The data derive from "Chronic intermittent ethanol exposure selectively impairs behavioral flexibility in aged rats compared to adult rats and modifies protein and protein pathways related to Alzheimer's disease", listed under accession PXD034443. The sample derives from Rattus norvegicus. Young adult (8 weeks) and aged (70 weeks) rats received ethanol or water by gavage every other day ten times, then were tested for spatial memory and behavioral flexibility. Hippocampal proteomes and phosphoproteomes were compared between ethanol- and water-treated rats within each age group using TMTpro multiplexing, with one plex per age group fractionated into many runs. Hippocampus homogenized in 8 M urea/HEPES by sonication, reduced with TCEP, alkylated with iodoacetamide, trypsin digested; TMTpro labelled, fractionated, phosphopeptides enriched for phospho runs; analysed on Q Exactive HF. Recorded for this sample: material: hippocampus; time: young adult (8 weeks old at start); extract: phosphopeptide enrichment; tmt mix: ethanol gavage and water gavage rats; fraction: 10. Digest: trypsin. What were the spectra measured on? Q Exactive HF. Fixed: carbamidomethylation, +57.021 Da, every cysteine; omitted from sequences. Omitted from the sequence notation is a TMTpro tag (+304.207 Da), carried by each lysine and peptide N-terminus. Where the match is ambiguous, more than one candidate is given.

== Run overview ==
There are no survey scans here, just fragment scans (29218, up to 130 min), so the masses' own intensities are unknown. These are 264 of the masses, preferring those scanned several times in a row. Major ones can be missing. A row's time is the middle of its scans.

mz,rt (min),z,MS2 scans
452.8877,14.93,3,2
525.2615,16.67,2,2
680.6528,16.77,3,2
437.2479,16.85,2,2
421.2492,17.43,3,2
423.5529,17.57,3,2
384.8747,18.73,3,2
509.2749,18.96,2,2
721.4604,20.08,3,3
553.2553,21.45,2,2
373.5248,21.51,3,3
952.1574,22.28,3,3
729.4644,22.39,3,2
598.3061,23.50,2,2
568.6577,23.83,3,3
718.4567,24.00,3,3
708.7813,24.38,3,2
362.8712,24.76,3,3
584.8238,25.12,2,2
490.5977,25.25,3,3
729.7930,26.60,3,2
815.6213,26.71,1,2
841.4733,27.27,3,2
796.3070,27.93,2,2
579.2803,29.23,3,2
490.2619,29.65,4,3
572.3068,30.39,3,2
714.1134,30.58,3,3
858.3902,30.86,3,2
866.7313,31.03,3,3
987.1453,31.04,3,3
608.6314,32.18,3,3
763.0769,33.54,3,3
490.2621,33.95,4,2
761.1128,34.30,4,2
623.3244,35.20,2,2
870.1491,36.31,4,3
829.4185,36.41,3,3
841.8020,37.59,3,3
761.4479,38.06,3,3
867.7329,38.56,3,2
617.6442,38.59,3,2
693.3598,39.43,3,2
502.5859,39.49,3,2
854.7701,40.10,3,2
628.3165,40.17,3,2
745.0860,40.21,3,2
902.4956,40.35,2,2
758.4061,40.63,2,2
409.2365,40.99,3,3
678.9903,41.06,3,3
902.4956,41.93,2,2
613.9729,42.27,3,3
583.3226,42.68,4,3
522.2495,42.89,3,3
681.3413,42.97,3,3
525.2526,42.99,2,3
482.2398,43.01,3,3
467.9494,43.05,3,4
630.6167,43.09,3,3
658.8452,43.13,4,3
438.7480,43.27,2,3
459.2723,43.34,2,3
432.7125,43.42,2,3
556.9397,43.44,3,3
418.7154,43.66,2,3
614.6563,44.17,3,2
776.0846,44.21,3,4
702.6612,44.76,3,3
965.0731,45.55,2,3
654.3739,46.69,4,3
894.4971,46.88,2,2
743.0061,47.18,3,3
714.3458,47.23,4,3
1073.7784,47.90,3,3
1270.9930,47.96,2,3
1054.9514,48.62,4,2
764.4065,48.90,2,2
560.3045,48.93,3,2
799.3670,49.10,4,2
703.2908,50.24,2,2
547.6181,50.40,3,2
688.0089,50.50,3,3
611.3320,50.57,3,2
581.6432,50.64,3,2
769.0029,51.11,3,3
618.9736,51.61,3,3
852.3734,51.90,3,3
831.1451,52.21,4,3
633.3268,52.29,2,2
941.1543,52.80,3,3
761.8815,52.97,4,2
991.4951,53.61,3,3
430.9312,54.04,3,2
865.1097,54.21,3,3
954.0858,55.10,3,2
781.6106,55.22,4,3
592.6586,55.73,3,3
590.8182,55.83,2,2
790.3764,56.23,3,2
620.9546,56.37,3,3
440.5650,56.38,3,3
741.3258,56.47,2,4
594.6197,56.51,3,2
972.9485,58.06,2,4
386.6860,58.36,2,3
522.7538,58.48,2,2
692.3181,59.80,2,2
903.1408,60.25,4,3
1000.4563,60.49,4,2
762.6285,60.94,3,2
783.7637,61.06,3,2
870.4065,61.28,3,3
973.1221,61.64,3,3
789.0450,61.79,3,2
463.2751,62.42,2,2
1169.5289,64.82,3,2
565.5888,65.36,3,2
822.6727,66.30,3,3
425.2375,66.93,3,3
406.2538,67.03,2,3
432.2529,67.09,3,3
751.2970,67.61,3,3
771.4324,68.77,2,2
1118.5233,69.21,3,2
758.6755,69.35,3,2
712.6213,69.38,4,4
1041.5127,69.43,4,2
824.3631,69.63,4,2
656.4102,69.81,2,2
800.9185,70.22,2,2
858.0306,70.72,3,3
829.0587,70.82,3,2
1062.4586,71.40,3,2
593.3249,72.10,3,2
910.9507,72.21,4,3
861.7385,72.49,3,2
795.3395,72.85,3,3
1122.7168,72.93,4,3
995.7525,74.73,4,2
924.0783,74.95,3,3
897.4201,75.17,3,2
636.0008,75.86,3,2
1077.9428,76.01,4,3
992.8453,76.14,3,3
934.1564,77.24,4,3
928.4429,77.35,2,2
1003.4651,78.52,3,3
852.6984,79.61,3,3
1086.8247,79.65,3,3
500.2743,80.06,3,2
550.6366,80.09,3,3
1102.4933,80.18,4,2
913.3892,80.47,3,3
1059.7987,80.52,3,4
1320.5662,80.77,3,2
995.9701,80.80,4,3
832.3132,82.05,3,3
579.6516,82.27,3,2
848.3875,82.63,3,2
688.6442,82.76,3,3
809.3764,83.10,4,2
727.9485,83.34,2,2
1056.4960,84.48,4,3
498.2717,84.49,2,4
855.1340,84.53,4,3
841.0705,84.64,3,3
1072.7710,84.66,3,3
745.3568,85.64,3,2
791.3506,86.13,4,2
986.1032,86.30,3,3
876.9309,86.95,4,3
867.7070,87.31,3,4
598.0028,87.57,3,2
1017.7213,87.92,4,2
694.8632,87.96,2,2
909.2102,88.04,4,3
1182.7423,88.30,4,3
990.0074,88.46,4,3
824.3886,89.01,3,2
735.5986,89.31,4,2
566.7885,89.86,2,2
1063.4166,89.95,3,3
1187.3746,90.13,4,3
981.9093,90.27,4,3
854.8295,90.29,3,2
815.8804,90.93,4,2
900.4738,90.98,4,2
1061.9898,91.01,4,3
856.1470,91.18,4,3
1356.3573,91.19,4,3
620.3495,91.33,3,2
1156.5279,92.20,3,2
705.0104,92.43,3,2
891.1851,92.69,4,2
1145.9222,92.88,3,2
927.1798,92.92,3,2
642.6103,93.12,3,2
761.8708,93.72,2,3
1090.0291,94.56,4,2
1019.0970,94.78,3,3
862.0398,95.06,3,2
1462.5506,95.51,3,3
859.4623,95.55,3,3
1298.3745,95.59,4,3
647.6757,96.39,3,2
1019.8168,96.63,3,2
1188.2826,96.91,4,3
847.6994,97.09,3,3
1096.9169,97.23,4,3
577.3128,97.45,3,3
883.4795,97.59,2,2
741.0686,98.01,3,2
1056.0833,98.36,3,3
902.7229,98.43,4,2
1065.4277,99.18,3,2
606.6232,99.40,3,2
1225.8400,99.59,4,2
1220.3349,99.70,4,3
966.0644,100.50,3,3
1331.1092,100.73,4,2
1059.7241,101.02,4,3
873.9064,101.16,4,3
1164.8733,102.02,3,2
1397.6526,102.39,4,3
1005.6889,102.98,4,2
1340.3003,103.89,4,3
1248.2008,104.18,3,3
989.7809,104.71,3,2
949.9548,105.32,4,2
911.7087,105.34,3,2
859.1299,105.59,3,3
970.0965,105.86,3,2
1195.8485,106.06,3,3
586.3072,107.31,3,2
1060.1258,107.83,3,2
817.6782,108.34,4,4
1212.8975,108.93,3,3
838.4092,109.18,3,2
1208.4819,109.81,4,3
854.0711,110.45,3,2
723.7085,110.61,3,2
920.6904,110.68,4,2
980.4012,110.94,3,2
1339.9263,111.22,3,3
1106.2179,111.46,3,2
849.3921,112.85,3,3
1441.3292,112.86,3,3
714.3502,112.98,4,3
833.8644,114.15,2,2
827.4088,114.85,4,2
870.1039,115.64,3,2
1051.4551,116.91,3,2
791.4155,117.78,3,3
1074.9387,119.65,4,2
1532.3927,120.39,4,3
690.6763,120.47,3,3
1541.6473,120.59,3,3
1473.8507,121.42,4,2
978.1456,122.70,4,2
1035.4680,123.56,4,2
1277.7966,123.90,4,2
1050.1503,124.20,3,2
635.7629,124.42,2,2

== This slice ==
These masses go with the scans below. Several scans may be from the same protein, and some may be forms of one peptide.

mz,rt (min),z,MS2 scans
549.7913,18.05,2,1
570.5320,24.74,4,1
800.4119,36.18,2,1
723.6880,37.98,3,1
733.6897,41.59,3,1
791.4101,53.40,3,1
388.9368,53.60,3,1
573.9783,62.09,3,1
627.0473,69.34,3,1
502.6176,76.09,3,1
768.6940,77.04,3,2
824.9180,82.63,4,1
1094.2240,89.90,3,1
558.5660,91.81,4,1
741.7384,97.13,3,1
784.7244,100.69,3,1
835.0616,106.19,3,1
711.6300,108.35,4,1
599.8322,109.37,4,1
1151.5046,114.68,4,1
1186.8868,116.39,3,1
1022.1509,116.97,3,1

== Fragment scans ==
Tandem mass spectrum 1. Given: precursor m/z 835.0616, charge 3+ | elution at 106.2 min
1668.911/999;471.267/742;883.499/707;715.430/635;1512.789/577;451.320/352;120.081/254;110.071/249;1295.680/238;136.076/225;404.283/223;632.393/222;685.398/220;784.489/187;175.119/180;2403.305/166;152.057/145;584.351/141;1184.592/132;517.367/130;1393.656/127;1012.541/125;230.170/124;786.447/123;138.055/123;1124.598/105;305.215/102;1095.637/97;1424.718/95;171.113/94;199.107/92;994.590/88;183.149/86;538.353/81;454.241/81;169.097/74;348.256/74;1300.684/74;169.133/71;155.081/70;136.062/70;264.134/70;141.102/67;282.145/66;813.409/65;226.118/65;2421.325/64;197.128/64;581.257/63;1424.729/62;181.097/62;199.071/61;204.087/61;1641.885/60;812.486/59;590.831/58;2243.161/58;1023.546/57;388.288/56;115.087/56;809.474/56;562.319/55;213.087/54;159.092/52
Ion assignments: 175.119 y1, 471.267 y4, 584.351 y5, 685.398 y6, 786.447 y7, 883.499 y8, 1012.541 y9, 1184.592 y11, 404.283 b1, 517.367 b2, 632.393 b3, 813.409 b4, 1023.546 b6, 454.241 y4-NH3, 715.430 b4-H3PO4, 812.486 b5-H3PO4, 1393.656 b10-H3PO4, 305.215 cleaved tag
Matches:
  VLDT[+79.9663]PLS[+79.9663]EGDEPTTLPAQR (high, 99%)
Source protein: Spectrin beta chain (LOC314251, A6HCB4)

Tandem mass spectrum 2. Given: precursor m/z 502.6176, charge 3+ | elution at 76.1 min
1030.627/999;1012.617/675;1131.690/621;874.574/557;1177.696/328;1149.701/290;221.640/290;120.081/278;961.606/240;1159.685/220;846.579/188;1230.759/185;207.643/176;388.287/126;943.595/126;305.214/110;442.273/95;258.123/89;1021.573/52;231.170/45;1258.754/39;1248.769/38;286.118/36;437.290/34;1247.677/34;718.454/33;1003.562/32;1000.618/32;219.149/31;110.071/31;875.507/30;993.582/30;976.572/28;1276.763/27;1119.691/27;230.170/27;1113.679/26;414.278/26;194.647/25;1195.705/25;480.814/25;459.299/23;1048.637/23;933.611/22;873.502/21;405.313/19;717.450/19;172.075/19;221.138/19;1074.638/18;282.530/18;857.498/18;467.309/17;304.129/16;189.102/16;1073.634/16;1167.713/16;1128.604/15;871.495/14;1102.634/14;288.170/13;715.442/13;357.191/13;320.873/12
Ion assignments: 231.170 y2, 442.273 b1, 221.640 b1++, 874.574 b2, 1128.604 b4, 943.595 b3-H3PO4, 1030.627 b4-H3PO4, 1177.696 b5-H3PO4, 1276.763 b6-H3PO4, 414.278 a1, 846.579 a2, 110.071 immonium H, 120.081 immonium F, 305.214 cleaved tag
Matches:
  HKS[+79.9663]SFVI (medium, 65%)
  HKSS[+79.9663]FVI (very low, 35%)
Source protein: Junctional adhesion molecule C (Jam3, Q68FQ2)

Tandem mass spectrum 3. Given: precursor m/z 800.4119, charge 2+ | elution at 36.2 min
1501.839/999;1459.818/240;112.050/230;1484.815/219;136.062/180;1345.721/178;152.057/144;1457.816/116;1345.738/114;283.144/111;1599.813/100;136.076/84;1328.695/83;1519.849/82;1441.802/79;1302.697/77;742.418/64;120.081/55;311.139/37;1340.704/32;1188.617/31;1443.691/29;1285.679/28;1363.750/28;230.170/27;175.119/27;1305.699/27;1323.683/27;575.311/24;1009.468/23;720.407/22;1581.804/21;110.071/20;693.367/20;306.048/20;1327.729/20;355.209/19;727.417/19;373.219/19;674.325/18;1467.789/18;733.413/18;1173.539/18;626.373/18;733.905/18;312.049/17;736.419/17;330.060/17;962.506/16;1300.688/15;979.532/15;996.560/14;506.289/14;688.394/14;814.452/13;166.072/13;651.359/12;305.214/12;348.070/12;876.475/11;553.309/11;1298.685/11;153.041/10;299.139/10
Ion assignments: 175.119 y1, 373.219 y3, 626.373 y5, 727.417 y6, 814.452 y7, 506.289 b2, 355.209 y3-H2O, 996.560 y9-H3PO4, 575.311 b3-H3PO4, 688.394 b4-H3PO4, 876.475 b6-H3PO4, 1327.729 b10-H3PO4, 1599.813 precursor, 305.214 cleaved tag
Matches:
  SNS[+79.9663]LSTPRPTR (fairly high, 85%)
  none of these (very low, 15%)
Source protein: Centrosomal protein 170B (Cep170b, D4A1G8)

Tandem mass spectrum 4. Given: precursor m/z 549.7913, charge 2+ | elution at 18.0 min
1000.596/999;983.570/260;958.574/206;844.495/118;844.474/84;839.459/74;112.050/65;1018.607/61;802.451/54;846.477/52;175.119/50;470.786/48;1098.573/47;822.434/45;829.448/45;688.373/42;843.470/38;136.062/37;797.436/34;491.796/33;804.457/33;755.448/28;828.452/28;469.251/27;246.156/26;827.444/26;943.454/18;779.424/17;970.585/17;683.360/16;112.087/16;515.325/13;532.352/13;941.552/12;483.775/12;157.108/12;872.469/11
Ion assignments: 175.119 y1, 246.156 y2, 532.352 b2, 157.108 y1-H2O, 469.251 y5-H3PO4, 515.325 b2-NH3, 755.448 b5-H3PO4, 1098.573 precursor, 112.087 immonium R-NH3
Matches:
  ARPGS[+79.9663]AR (medium, 70%)
  none of these (very low, 30%)
Source protein: Centrosomal protein 170B (Cep170b, D4A1G8), if the peptide is right

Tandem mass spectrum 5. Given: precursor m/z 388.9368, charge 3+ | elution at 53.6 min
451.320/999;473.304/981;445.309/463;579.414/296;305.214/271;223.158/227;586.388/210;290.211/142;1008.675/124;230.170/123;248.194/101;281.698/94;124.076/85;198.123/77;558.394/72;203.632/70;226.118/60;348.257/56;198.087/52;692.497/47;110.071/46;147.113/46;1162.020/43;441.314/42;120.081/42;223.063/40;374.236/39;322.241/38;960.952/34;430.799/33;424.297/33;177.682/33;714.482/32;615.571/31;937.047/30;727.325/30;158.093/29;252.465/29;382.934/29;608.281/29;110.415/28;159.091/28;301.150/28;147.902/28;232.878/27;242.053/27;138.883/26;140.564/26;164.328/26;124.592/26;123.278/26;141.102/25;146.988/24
Ion assignments: -
Matches: unknown

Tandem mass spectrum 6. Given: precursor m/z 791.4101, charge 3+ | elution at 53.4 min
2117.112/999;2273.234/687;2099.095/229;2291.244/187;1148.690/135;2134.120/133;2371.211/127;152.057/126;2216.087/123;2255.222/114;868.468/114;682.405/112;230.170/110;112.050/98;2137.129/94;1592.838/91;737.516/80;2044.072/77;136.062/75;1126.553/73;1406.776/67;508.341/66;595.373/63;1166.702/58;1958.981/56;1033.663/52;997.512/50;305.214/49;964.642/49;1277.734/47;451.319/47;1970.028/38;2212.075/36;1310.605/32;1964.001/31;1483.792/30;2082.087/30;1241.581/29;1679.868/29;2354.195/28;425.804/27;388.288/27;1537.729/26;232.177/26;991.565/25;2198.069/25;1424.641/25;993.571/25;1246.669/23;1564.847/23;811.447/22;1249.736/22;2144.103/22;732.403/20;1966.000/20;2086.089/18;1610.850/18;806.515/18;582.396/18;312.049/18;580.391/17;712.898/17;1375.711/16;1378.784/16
Ion assignments: 451.319 y1, 508.341 y2, 595.373 y3, 682.405 y4, 811.447 y5, 868.468 y6, 997.512 y7, 1126.553 y8, 1241.581 y9, 737.516 b1, 425.804 b2++, 964.642 b3, 1246.669 b5, 1375.711 b6, 1310.605 y10-H3PO4, 1424.641 y11-H3PO4, 1537.729 y12-H3PO4, 1033.663 b4-H3PO4, 1148.690 b5-H3PO4, 1277.734 b6-H3PO4, 1406.776 b7-H3PO4, 732.403 b8-H3PO4++, 1592.838 b9-H3PO4, 1679.868 b10-H3PO4, 305.214 cleaved tag
Matches:
  KLNS[+79.9663]DEEGESSGK (high, 99%)
Source protein: RNA polymerase-associated protein LEO1 (Leo1, Q641X2)

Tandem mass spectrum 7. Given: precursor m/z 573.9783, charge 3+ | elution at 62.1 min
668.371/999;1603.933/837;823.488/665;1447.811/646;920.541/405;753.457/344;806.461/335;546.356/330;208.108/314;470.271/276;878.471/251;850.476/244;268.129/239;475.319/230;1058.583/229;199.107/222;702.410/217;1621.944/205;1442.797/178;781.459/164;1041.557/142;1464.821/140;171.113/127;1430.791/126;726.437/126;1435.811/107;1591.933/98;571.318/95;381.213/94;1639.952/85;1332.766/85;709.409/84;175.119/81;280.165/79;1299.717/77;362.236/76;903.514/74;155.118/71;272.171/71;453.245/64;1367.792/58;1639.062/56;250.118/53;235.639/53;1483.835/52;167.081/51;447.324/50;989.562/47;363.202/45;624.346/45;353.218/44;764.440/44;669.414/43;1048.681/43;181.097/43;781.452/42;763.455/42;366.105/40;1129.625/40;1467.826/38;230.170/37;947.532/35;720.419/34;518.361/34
Ion assignments: 175.119 y1, 272.171 y2, 669.414 y6, 726.437 y7, 823.488 y8, 920.541 y9, 362.236 b1, 475.319 b2, 546.356 b3, 709.409 y7-NH3, 806.461 y8-NH3, 903.514 y9-NH3, 989.562 y10-H3PO4, 702.410 b5-H3PO4, 447.324 a2, 518.361 a3
Matches:
  GLASS[+79.9663]PPGGALRPR (fairly high, 90%)
  GLAS[+79.9663]SPPGGALRPR (very low, 10%)
Source protein: Proline-rich transmembrane protein 3 (Prrt3, D3ZWQ0)

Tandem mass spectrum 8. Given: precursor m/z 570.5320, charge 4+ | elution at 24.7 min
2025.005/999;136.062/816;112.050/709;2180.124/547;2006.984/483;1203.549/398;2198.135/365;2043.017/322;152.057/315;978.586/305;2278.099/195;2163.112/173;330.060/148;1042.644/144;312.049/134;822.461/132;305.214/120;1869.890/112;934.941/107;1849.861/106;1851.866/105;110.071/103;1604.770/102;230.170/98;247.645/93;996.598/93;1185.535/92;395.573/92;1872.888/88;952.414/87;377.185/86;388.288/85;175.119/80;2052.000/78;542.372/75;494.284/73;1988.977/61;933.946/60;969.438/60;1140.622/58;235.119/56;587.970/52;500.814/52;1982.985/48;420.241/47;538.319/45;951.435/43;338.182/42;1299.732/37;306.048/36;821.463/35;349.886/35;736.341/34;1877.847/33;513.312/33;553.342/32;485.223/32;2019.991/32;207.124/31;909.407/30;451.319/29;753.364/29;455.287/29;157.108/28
Ion assignments: 175.119 y1, 338.182 y2, 494.284 y3, 247.645 y3++, 753.364 y6, 377.185 y6++, 969.438 y8, 485.223 y8++, 1203.549 y10, 420.241 b1, 455.287 b3++, 157.108 y1-H2O, 736.341 y6-NH3, 951.435 y8-H2O, 952.414 y8-NH3, 1185.535 y10-H2O, 978.586 b4-H3PO4, 538.319 b5-H3PO4++, 1299.732 b7-H3PO4, 110.071 immonium H, 305.214 cleaved tag
Matches:
  DKGS[+79.9663]PHSEGSDRYR (high, 99%)
Source protein: Glutamate receptor ionotropic, NMDA 2A (Grin2a, Q00959)

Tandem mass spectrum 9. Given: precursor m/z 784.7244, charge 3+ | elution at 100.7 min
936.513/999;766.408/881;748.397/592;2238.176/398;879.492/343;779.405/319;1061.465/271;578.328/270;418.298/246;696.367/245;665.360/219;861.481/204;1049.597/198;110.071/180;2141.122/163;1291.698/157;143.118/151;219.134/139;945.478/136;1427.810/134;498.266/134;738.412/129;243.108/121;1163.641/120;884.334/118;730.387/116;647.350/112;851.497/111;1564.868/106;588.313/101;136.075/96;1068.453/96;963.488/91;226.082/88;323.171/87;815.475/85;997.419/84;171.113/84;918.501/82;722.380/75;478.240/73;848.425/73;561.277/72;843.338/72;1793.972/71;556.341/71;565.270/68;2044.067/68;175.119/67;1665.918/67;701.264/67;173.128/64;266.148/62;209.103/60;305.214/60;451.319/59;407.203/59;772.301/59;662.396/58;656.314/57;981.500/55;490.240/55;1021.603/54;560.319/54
Ion assignments: 219.134 y2, 498.266 y5, 696.367 y7, 1061.465 y10, 418.298 b1, 578.328 b2, 665.360 b3, 766.408 b4, 879.492 b5, 936.513 b6, 1049.597 b7, 1163.641 b8, 1291.698 b9, 779.405 y8-H3PO4, 963.488 y10-H3PO4, 560.319 b2-H2O, 647.350 b3-H2O, 748.397 b4-H2O, 861.481 b5-H2O, 918.501 b6-H2O, 738.412 a4, 851.497 a5, 1021.603 a7, 143.118 IG-CO internal, 171.113 IG internal, 209.103 HA internal, 243.108 NQ internal, 407.203 PTHA internal, 478.240 PTHAA internal, 565.270 PTHAAS internal, 701.264 PST[+79.9663]PTH internal, 110.071 immonium H, 305.214 cleaved tag
Matches:
  LCSTIGLNQPST[+79.9663]PTHAASI (fairly high, 95%)
Source protein: Dual specificity mitogen-activated protein kinase kinase 1 (Map2k1, Q01986)

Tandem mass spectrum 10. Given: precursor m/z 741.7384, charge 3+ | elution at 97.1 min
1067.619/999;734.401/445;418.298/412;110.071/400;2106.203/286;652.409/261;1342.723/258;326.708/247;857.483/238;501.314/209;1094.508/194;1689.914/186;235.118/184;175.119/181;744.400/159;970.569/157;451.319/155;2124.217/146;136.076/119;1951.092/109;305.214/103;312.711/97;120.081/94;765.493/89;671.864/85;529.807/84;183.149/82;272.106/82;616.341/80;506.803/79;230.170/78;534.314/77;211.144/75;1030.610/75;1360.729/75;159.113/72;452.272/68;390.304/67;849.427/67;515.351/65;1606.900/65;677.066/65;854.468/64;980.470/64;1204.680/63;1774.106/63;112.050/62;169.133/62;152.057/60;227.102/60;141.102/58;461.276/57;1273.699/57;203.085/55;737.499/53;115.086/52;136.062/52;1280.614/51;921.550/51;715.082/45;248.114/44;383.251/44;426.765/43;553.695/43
Ion assignments: 175.119 y1, 501.314 y5, 616.341 y6, 744.400 y7, 857.483 y8, 970.569 y9, 1067.619 y10, 534.314 y10++, 1204.680 y11, 418.298 b1, 515.351 b2, 652.409 b3, 326.708 b3++, 765.493 b4, 383.251 b4++, 426.765 b5++, 1273.699 y12-H3PO4, 1360.729 y13-H3PO4, 854.468 y16-H3PO4++, 921.550 b6-H3PO4, 461.276 b6-H3PO4++, 529.807 b7-H3PO4++, 1951.092 b16-H3PO4, 390.304 a1, 737.499 a4, 183.149 PL-CO internal, 211.144 PL internal, 235.118 PH internal, 110.071 immonium H, 305.214 cleaved tag
Matches:
  LPHISS[+79.9663]HPLLQDLAAAR (fairly high, 95%)
Source protein: Centrosomal protein 170B (Cep170b, D4A1G8)

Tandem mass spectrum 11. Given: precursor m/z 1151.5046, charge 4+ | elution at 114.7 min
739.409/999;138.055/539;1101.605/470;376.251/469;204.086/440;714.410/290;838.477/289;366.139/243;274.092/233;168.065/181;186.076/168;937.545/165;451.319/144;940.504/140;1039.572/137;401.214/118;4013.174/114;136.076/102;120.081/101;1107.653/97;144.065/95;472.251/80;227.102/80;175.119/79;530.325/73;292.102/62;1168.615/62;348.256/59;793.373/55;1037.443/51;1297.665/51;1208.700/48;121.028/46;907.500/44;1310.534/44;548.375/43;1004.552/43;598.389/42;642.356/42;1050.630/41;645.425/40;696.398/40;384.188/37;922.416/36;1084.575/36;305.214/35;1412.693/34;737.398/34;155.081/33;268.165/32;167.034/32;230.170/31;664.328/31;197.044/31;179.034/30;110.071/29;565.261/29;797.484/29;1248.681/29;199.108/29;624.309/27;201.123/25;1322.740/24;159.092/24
Ion assignments: 175.119 y1, 401.214 y3, 472.251 y4, 642.356 y6, 739.409 y7, 838.477 y8, 937.545 y9, 1050.630 y10, 1107.653 y11, 1208.700 y12, 1322.740 y13, 376.251 b1, 530.325 b3, 714.410 b5, 940.504 b7, 1039.572 b8, 1168.615 b9, 1297.665 b10, 1412.693 b11, 384.188 y3-NH3, 696.398 b5-H2O, 348.256 a1, 155.081 PG internal, 199.108 PE-CO internal, 227.102 PE internal, 268.165 PGL internal, 565.261 PGPSPE internal, 120.081 immonium F, 305.214 cleaved tag
Matches:
  APGPSPEVEEDS[+79.9663]GEAFEFDDSDDEEDTNTGLVVPGLAPER (low, 45%)
  APGPSPEVEEDSGEAFEFDDS[+79.9663]DDEEDTNTGLVVPGLAPER (very low, 30%)
  APGPSPEVEEDSGEAFEFDDSDDEEDT[+79.9663]NTGLVVPGLAPER (very low, 15%)
Source protein: Rho guanine nucleotide exchange factor 10-like protein (Arhgef10l, M0RBM9)

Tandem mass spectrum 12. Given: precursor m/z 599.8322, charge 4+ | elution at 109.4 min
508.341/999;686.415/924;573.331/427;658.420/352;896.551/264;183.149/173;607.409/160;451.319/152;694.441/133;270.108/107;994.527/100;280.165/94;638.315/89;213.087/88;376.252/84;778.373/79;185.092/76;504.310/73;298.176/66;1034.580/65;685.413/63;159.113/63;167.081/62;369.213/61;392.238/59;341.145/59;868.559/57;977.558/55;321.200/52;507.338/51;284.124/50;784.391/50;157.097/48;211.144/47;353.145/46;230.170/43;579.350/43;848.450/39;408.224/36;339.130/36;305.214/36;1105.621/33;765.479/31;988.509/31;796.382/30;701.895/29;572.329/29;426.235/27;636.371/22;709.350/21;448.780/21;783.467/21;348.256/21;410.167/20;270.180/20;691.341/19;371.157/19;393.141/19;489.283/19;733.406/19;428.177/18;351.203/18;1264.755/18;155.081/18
Ion assignments: 451.319 y1, 508.341 y2, 607.409 y3, 694.441 y4, 765.479 y5, 977.558 y7, 489.283 y7++, 1034.580 y8, 1105.621 y9, 701.895 y12++, 376.252 b1, 504.310 b2, 784.391 b4, 994.527 b6, 573.331 b3-H3PO4, 686.415 b4-H3PO4, 783.467 b5-H3PO4, 896.551 b6-H3PO4, 1264.755 b10-H3PO4, 348.256 a1, 155.081 GP internal, 157.097 VG internal, 167.081 PS-H2O internal, 183.149 LP-CO internal, 185.092 PS internal, 211.144 LP internal, 213.087 PD internal, 270.108 GPD internal, 280.165 LPS-H2O internal, 284.124 PDA internal, 298.176 LPS internal, 341.145 AGPD internal, 369.213 PSLA internal, 371.157 PDAS internal, 426.235 PSLAG internal, 579.350 PLPSLA internal, 305.214 cleaved tag
Matches:
  AQS[+79.9663]LPLPSLAGPDASVGK (high, 99%)
Source protein: Spectrin beta chain (LOC314251, A6HCB4)

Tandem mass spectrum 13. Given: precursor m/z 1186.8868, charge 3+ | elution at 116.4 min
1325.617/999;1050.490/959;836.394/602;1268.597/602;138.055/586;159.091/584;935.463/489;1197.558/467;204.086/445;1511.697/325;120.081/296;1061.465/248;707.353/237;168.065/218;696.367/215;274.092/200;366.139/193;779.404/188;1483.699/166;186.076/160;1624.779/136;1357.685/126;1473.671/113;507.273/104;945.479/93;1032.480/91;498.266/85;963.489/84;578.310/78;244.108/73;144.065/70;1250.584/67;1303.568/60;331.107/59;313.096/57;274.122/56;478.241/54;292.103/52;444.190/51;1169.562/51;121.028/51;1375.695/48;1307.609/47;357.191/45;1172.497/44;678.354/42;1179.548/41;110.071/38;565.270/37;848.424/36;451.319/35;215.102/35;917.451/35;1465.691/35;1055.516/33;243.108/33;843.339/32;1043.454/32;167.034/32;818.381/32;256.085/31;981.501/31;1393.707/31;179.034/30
Compared with scan 9, this peptide measures about 1206.49 Da heavier. Shared peaks include scan 9's y5, y7 and y10. Moved by the same mass: that scan's b1 to 1624.779 (b12 here).
Ion assignments: 498.266 y5, 696.367 y7, 1061.465 y10, 1303.568 y12, 1473.671 y14, 507.273 b2, 578.310 b3, 707.353 b4, 836.394 b5, 935.463 b6, 1050.490 b7, 1197.558 b8, 1268.597 b9, 1325.617 b10, 1511.697 b11, 1624.779 b12, 678.354 y7-H2O, 779.404 y8-H3PO4, 963.489 y10-H3PO4, 1043.454 y10-H2O, 1172.497 y11-NH3, 1375.695 y14-H3PO4, 818.381 b5-H2O, 917.451 b6-H2O, 1032.480 b7-H2O, 1179.548 b8-H2O, 1250.584 b9-H2O, 1307.609 b10-H2O, 1169.562 a8, 1483.699 a11, 215.102 VD internal, 243.108 NQ internal, 244.108 GW internal, 274.122 LC internal, 357.191 GWL internal, 478.241 PTHAA internal, 565.270 PTHAAS internal, 110.071 immonium H, 120.081 immonium F, 159.091 immonium W
Matches:
  SDAEEVDFAGWLCSTIGLNQPST[+79.9663]PTHAASI (fairly high, 95%)
Source protein: Dual specificity mitogen-activated protein kinase kinase 1 (Map2k1, Q01986)

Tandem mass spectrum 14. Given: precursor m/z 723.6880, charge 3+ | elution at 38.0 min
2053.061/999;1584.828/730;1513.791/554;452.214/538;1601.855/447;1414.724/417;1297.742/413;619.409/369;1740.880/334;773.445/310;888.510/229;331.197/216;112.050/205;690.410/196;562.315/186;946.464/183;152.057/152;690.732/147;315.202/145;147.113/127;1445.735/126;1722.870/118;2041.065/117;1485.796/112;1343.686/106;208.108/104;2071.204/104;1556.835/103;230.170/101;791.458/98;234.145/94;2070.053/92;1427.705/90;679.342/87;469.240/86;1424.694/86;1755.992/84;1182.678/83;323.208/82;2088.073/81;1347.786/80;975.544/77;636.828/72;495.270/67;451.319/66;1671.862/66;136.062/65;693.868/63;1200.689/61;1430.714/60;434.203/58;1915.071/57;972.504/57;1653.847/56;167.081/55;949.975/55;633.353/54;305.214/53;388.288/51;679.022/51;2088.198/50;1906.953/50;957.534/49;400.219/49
Ion assignments: -
Matches: no reliable match

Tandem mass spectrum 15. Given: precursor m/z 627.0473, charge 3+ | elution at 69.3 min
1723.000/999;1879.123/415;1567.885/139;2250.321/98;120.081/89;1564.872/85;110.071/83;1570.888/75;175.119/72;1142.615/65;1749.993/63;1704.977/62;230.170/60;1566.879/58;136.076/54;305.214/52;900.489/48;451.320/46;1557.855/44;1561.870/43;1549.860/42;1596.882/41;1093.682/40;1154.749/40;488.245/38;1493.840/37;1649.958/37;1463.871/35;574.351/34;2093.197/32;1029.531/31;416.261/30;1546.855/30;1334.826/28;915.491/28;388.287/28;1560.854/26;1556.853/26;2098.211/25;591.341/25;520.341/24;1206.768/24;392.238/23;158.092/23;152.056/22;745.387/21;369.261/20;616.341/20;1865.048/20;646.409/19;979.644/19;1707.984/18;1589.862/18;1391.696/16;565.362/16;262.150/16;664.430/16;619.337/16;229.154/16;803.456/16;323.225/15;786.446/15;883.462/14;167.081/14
Ion assignments: 175.119 y1, 416.261 y3, 786.446 y6, 900.489 y7, 1029.531 y8, 1142.615 y9, 369.261 b1++, 979.644 b3, 1093.682 b4, 1206.768 b5, 1334.826 b6, 1463.871 b7, 158.092 y1-NH3, 883.462 y7-NH3, 1879.123 precursor, 305.214 cleaved tag
Matches:
  KIENLQEQLR (fairly high, 90%)
Source protein: ELKS/Rab6-interacting/CAST family member 1 (Erc1, Q811U3) (or a close relative)

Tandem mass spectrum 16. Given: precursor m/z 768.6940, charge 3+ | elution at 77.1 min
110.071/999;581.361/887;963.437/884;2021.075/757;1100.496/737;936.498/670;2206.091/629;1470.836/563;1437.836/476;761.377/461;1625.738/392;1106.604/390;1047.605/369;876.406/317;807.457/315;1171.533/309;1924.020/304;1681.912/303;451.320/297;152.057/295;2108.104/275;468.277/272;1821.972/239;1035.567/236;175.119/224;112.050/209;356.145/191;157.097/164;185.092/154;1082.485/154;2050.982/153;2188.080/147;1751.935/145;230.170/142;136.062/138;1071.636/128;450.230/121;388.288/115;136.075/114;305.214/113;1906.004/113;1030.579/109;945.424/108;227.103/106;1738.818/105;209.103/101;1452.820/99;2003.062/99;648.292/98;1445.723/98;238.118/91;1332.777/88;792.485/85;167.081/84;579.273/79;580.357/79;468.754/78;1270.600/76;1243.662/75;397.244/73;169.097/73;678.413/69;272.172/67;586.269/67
Ion assignments: 175.119 y1, 450.230 y4, 579.273 y5, 468.277 b1, 581.361 b2, 678.413 b3, 807.457 b4, 936.498 b5, 1035.567 b6, 1106.604 b7, 1243.662 b8, 1445.723 b10, 648.292 y6-H3PO4, 761.377 y7-H3PO4, 876.406 y8-H3PO4, 963.437 y9-H3PO4, 1100.496 y10-H3PO4, 1171.533 y11-H3PO4, 586.269 y11-H3PO4++, 1270.600 y12-H3PO4, 1625.738 y15-H3PO4, 1738.818 y16-H3PO4, 209.103 AH internal, 227.103 PE internal, 356.145 PEE internal, 110.071 immonium H, 136.075 immonium Y, 305.214 cleaved tag
Matches:
  YLPEEVAHSDIS[+79.9663]ETSSR (high, 99%)
Source protein: Glutamate receptor ionotropic, NMDA 2A (Grin2a, Q00959)

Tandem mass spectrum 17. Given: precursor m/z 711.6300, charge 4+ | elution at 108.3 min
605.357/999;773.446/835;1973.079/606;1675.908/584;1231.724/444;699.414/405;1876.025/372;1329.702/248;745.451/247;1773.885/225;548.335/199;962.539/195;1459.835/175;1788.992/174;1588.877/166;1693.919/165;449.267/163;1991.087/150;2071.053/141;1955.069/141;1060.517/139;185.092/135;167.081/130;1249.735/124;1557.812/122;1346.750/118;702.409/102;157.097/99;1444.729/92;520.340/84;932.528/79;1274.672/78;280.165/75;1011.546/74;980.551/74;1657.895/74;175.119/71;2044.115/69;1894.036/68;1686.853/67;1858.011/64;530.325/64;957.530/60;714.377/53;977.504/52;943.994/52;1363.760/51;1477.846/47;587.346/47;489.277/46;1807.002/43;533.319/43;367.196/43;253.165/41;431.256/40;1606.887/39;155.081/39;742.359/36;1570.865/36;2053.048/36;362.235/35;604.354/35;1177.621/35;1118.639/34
Ion assignments: 175.119 y1, 489.277 y4, 699.414 y6, 1060.517 y9, 1329.702 y11, 1444.729 y12, 1557.812 y13, 1686.853 y14, 1773.885 y15, 943.994 y16++, 2071.053 y18, 362.235 b1, 449.267 b2, 548.335 b3, 605.357 b4, 702.409 b5, 773.446 b6, 957.530 b8, 962.539 y9-H3PO4, 1118.639 y10-H3PO4, 1231.724 y11-H3PO4, 1346.750 y12-H3PO4, 1459.835 y13-H3PO4, 1588.877 y14-H3PO4, 1675.908 y15-H3PO4, 1788.992 y16-H3PO4, 1876.025 y17-H3PO4, 1973.079 y18-H3PO4, 2053.048 y18-H2O, 2044.115 y19-H3PO4, 431.256 b2-H2O, 530.325 b3-H2O, 587.346 b4-H2O, 980.551 b17-H2O++, 520.340 a3, 745.451 a6, 155.081 GP internal, 157.097 VG internal, 167.081 PS-H2O internal, 185.092 PS internal
Matches:
  GSVGPAPSLSELDLRPPS[+79.9663]PINLSR (high, 99%)
Source protein: Proline-rich transmembrane protein 3 (Prrt3, D3ZWQ0)

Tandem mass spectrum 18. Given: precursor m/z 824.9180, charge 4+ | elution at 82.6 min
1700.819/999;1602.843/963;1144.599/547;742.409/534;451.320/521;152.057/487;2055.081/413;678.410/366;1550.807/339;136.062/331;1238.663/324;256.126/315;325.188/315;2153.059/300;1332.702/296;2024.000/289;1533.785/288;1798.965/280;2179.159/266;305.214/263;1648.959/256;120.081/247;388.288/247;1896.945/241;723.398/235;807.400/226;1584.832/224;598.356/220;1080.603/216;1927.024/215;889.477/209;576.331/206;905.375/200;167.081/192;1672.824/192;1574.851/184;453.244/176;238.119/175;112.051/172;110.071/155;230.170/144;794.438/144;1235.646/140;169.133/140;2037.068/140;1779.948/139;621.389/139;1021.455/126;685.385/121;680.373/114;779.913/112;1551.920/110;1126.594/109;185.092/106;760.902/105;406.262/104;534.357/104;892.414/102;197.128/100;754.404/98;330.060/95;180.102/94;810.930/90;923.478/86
Ion assignments: 451.320 y1, 598.356 y2, 685.385 y3, 742.409 y4, 889.477 y5, 1144.599 y8, 406.262 b1, 892.414 b5, 1021.455 b6, 1700.819 b9, 1896.945 b11, 2153.059 b13, 534.357 y2-CH4SO, 621.389 y3-CH4SO, 678.410 y4-CH4SO, 1080.603 y8-CH4SO, 1126.594 y8-H2O, 576.331 b3-H3PO4, 723.398 b4-H3PO4, 794.438 b5-H3PO4, 923.478 b6-H3PO4, 1602.843 b9-H3PO4, 1798.965 b11-H3PO4, 1927.024 b12-H3PO4, 2055.081 b13-H3PO4, 1672.824 a9, 167.081 PS-H2O internal, 169.133 PV-CO internal, 185.092 PS internal, 197.128 PV internal, 325.188 PVQ internal, 453.244 PVQQ internal, 680.373 SCK internal, 120.081 immonium F, 305.214 cleaved tag
Matches:
  TTS[+79.9663]FAESCKPVQQPSAFGSM[+15.9949]K (low, 60%)
  TT[+79.9663]SFAESCKPVQQPSAFGSM[+15.9949]K (very low, 35%)
Source protein: Glycogen synthase kinase-3 beta (Gsk3b, P18266)

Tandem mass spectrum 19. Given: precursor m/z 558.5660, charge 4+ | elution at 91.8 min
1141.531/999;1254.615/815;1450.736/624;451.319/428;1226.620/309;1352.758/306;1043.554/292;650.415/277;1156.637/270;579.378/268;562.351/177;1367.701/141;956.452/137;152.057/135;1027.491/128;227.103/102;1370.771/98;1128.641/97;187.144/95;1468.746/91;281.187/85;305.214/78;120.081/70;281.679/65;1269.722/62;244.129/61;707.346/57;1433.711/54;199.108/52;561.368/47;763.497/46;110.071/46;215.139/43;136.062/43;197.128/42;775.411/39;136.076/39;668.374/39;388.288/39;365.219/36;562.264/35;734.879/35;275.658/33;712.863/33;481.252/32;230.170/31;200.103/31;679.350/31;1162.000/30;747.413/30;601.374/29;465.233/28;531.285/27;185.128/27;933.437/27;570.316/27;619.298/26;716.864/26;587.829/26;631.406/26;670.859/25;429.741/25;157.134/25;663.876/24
Ion assignments: 451.319 y1, 579.378 y2, 650.415 y3, 763.497 y4, 956.452 b5, 1027.491 b6, 1141.531 b7, 1254.615 b8, 1367.701 b9, 1468.746 b10, 734.879 b10++, 561.368 y2-H2O, 562.351 y2-NH3, 281.679 y2-NH3++, 601.374 b3-H3PO4, 365.219 b4-H3PO4++, 429.741 b5-H3PO4++, 1043.554 b7-H3PO4, 562.264 b7-H2O++, 1156.637 b8-H3PO4, 619.298 b8-NH3++, 1269.722 b9-H3PO4, 1370.771 b10-H3PO4, 1450.736 b10-H2O, 1226.620 a8, 157.134 LA-CO internal, 185.128 LA internal, 187.144 LT-CO internal, 197.128 LT-H2O internal, 200.103 AQ internal, 215.139 LT internal, 305.214 cleaved tag
Matches:
  RAS[+79.9663]QEANLLTLAQK (high, 99%)
Source protein: Mitotic deacetylase associated SANT domain protein (Mideas, D4ACA6)

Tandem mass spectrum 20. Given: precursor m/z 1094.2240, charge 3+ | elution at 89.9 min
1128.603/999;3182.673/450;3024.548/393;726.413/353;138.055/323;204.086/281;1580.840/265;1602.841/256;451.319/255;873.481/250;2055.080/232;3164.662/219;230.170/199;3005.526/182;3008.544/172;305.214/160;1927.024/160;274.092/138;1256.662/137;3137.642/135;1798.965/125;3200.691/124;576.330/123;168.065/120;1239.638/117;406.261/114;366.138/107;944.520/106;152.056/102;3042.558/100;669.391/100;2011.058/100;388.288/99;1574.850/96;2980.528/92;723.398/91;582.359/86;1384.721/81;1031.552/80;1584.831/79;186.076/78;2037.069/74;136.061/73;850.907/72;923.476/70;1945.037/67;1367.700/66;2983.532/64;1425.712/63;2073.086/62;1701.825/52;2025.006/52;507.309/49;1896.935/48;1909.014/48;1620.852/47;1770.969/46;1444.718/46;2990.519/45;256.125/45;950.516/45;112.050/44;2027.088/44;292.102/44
Ion assignments: 451.319 y1, 582.359 y2, 669.391 y3, 726.413 y4, 873.481 y5, 944.520 y6, 1031.552 y7, 1128.603 y8, 1256.662 y9, 1384.721 y10, 1580.840 y12, 406.261 b1, 507.309 b2, 850.907 b9++, 1896.935 b11, 2025.006 b12, 1239.638 y9-NH3, 1367.700 y10-NH3, 576.330 b3-H3PO4, 723.398 b4-H3PO4, 923.476 b6-H3PO4, 1602.841 b9-H3PO4, 1798.965 b11-H3PO4, 1927.024 b12-H3PO4, 2055.080 b13-H3PO4, 305.214 cleaved tag
Matches:
  TTS[+79.9663]FAESCKPVQQPSAFGSMK (fairly high, 95%)
Source protein: Glycogen synthase kinase-3 beta (Gsk3b, P18266)

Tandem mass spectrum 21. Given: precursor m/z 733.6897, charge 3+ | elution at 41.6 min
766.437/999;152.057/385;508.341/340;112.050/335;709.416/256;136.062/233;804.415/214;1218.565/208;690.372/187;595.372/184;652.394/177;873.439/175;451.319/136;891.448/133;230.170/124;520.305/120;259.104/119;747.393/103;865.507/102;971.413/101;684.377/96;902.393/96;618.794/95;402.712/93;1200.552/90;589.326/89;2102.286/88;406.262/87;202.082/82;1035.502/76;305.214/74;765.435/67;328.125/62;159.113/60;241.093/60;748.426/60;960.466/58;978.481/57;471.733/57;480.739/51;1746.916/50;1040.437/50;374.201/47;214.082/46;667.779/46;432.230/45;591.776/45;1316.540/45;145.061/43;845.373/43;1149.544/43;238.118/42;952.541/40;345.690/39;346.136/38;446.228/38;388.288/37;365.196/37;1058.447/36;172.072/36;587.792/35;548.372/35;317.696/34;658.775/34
Ion assignments: 451.319 y1, 508.341 y2, 595.372 y3, 652.394 y4, 709.416 y5, 766.437 y6, 865.507 y7, 952.541 y8, 406.262 b1, 520.305 b2, 845.373 b5, 902.393 b6, 317.696 y4-H2O++, 748.426 y6-H2O, 589.326 b3-H3PO4, 690.372 b4-H3PO4, 747.393 b5-H3PO4, 804.415 b6-H3PO4, 891.448 b7-H3PO4, 971.413 b7-H2O, 978.481 b8-H3PO4, 1058.447 b8-H2O, 1035.502 b9-H3PO4, 1149.544 b10-H3PO4, 1316.540 b11-H2O, 145.061 GS internal, 172.072 GN internal, 202.082 NS internal, 241.093 SGN-H2O internal, 259.104 SGN internal, 346.136 SSGN internal, 305.214 cleaved tag
Matches:
  TNS[+79.9663]TGGSSGNSVGGGSGK (fairly high, 90%)
  TNST[+79.9663]GGSSGNSVGGGSGK (very low, 10%)
Source protein: ELKS/Rab6-interacting/CAST family member 1 (Erc1, Q811U3)

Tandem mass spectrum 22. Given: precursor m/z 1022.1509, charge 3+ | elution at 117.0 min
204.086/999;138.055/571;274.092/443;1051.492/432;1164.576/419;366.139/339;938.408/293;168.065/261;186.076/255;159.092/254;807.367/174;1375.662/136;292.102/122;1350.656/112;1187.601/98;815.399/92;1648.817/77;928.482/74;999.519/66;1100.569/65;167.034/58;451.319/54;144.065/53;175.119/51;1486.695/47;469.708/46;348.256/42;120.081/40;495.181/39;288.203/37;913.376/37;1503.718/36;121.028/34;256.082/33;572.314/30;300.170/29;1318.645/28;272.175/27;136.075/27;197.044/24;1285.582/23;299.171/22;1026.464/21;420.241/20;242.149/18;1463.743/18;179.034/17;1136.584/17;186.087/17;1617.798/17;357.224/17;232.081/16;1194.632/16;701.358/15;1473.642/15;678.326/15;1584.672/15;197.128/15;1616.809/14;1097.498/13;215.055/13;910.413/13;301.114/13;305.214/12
Ion assignments: 175.119 y1, 288.203 y2, 913.376 y7, 1026.464 y8, 1097.498 y9, 1285.582 y11, 1473.642 y13, 420.241 b1, 678.326 b3, 807.367 b4, 938.408 b5, 1051.492 b6, 1164.576 b7, 1350.656 b8, 1463.743 b9, 1648.817 b11, 357.224 y3-H3PO4, 572.314 y5-H3PO4, 701.358 y6-H3PO4, 815.399 y7-H3PO4, 928.482 y8-H3PO4, 999.519 y9-H3PO4, 1100.569 y10-H3PO4, 1187.601 y11-H3PO4, 1318.645 y12-H3PO4, 1375.662 y13-H3PO4, 1503.718 y14-H3PO4, 1584.672 y14-NH3, 1616.809 y15-H3PO4, 910.413 a5, 1136.584 a7, 186.087 QG internal, 242.149 LQ internal, 272.175 LW-CO internal, 299.171 LQG internal, 300.170 LW internal, 159.092 immonium W, 305.214 cleaved tag
Matches:
  DEEEMLLWLQGMSTAINESQS[+79.9663]IR (medium, 80%)
  DEEEMLLWLQGMSTAINES[+79.9663]QSIR (very low, 20%)
Source protein: Spectrin beta chain (LOC314251, A6HCB4)

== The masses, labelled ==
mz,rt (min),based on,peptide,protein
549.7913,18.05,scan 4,ARPGS[+79.9663]AR (uncertain),"Cep170b, if the peptide is right"
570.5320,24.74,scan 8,DKGS[+79.9663]PHSEGSDRYR,Grin2a
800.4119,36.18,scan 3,SNS[+79.9663]LSTPRPTR,Cep170b
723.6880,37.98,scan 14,unassigned,-
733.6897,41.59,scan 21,TNS[+79.9663]TGGSSGNSVGGGSGK (site uncertain),Erc1
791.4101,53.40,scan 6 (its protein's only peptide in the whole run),KLNS[+79.9663]DEEGESSGK,Leo1 (rests on one peptide)
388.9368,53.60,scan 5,unassigned,-
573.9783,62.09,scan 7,GLASS[+79.9663]PPGGALRPR (site uncertain),Prrt3
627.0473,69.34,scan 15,KIENLQEQLR,Erc1 (or a close relative)
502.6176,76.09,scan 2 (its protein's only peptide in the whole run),HKS[+79.9663]SFVI (site uncertain),Jam3 (rests on one peptide)
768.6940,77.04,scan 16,YLPEEVAHSDIS[+79.9663]ETSSR,Grin2a
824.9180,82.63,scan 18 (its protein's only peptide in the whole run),TTS[+79.9663]FAESCKPVQQPSAFGSM[+15.9949]K (site uncertain),Gsk3b (rests on one peptide)
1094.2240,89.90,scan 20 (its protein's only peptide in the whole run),TTS[+79.9663]FAESCKPVQQPSAFGSMK,Gsk3b (rests on one peptide)
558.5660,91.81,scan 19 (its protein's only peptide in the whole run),RAS[+79.9663]QEANLLTLAQK,Mideas (rests on one peptide)
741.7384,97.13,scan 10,LPHISS[+79.9663]HPLLQDLAAAR,Cep170b
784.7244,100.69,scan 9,LCSTIGLNQPST[+79.9663]PTHAASI,Map2k1
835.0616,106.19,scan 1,VLDT[+79.9663]PLS[+79.9663]EGDEPTTLPAQR,Spectrin beta chain (A6HCB4)
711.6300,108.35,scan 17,GSVGPAPSLSELDLRPPS[+79.9663]PINLSR,Prrt3
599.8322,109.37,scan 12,AQS[+79.9663]LPLPSLAGPDASVGK,Spectrin beta chain (A6HCB4)
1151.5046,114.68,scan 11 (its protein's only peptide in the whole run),APGPSPEVEEDS[+79.9663]GEAFEFDDSDDEEDTNTGLVVPGLAPER (site uncertain),Arhgef10l (rests on one peptide)
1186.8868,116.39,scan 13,SDAEEVDFAGWLCSTIGLNQPST[+79.9663]PTHAASI,Map2k1
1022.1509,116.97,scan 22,DEEEMLLWLQGMSTAINESQS[+79.9663]IR (site uncertain),Spectrin beta chain (A6HCB4)

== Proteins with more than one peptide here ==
- Scans 1, 12 and 22: 3 peptides of Spectrin beta chain (LOC314251, A6HCB4). These scans cover residues 2174-2192, 2291-2313 and 2316-2333 of its 2347 residues.
- Scans 3 and 10: 2 peptides of Centrosomal protein 170B (Cep170b, D4A1G8). These scans cover residues 877-893 and 1099-1109 of its 1575 residues. Scan 4 may belong here too.
- Scans 7 and 17: 2 peptides of Proline-rich transmembrane protein 3 (Prrt3, D3ZWQ0). These scans cover residues 787-810 and 834-847 of its 978 residues.
- Scans 8 and 16: 2 peptides of Glutamate receptor ionotropic, NMDA 2A (Grin2a, Q00959). These scans cover residues 1051-1067 and 1195-1208 of its 1464 residues.
- Scans 9 and 13: 2 peptides of Dual specificity mitogen-activated protein kinase kinase 1 (Map2k1, Q01986). These scans cover residues 364-393 of its 393 residues.
- Scans 15 and 21: 2 peptides of ELKS/Rab6-interacting/CAST family member 1 (Erc1, Q811U3). These scans cover residues 35-52 and 551-560 of its 948 residues. 1 of the peptides could also come from a close relative.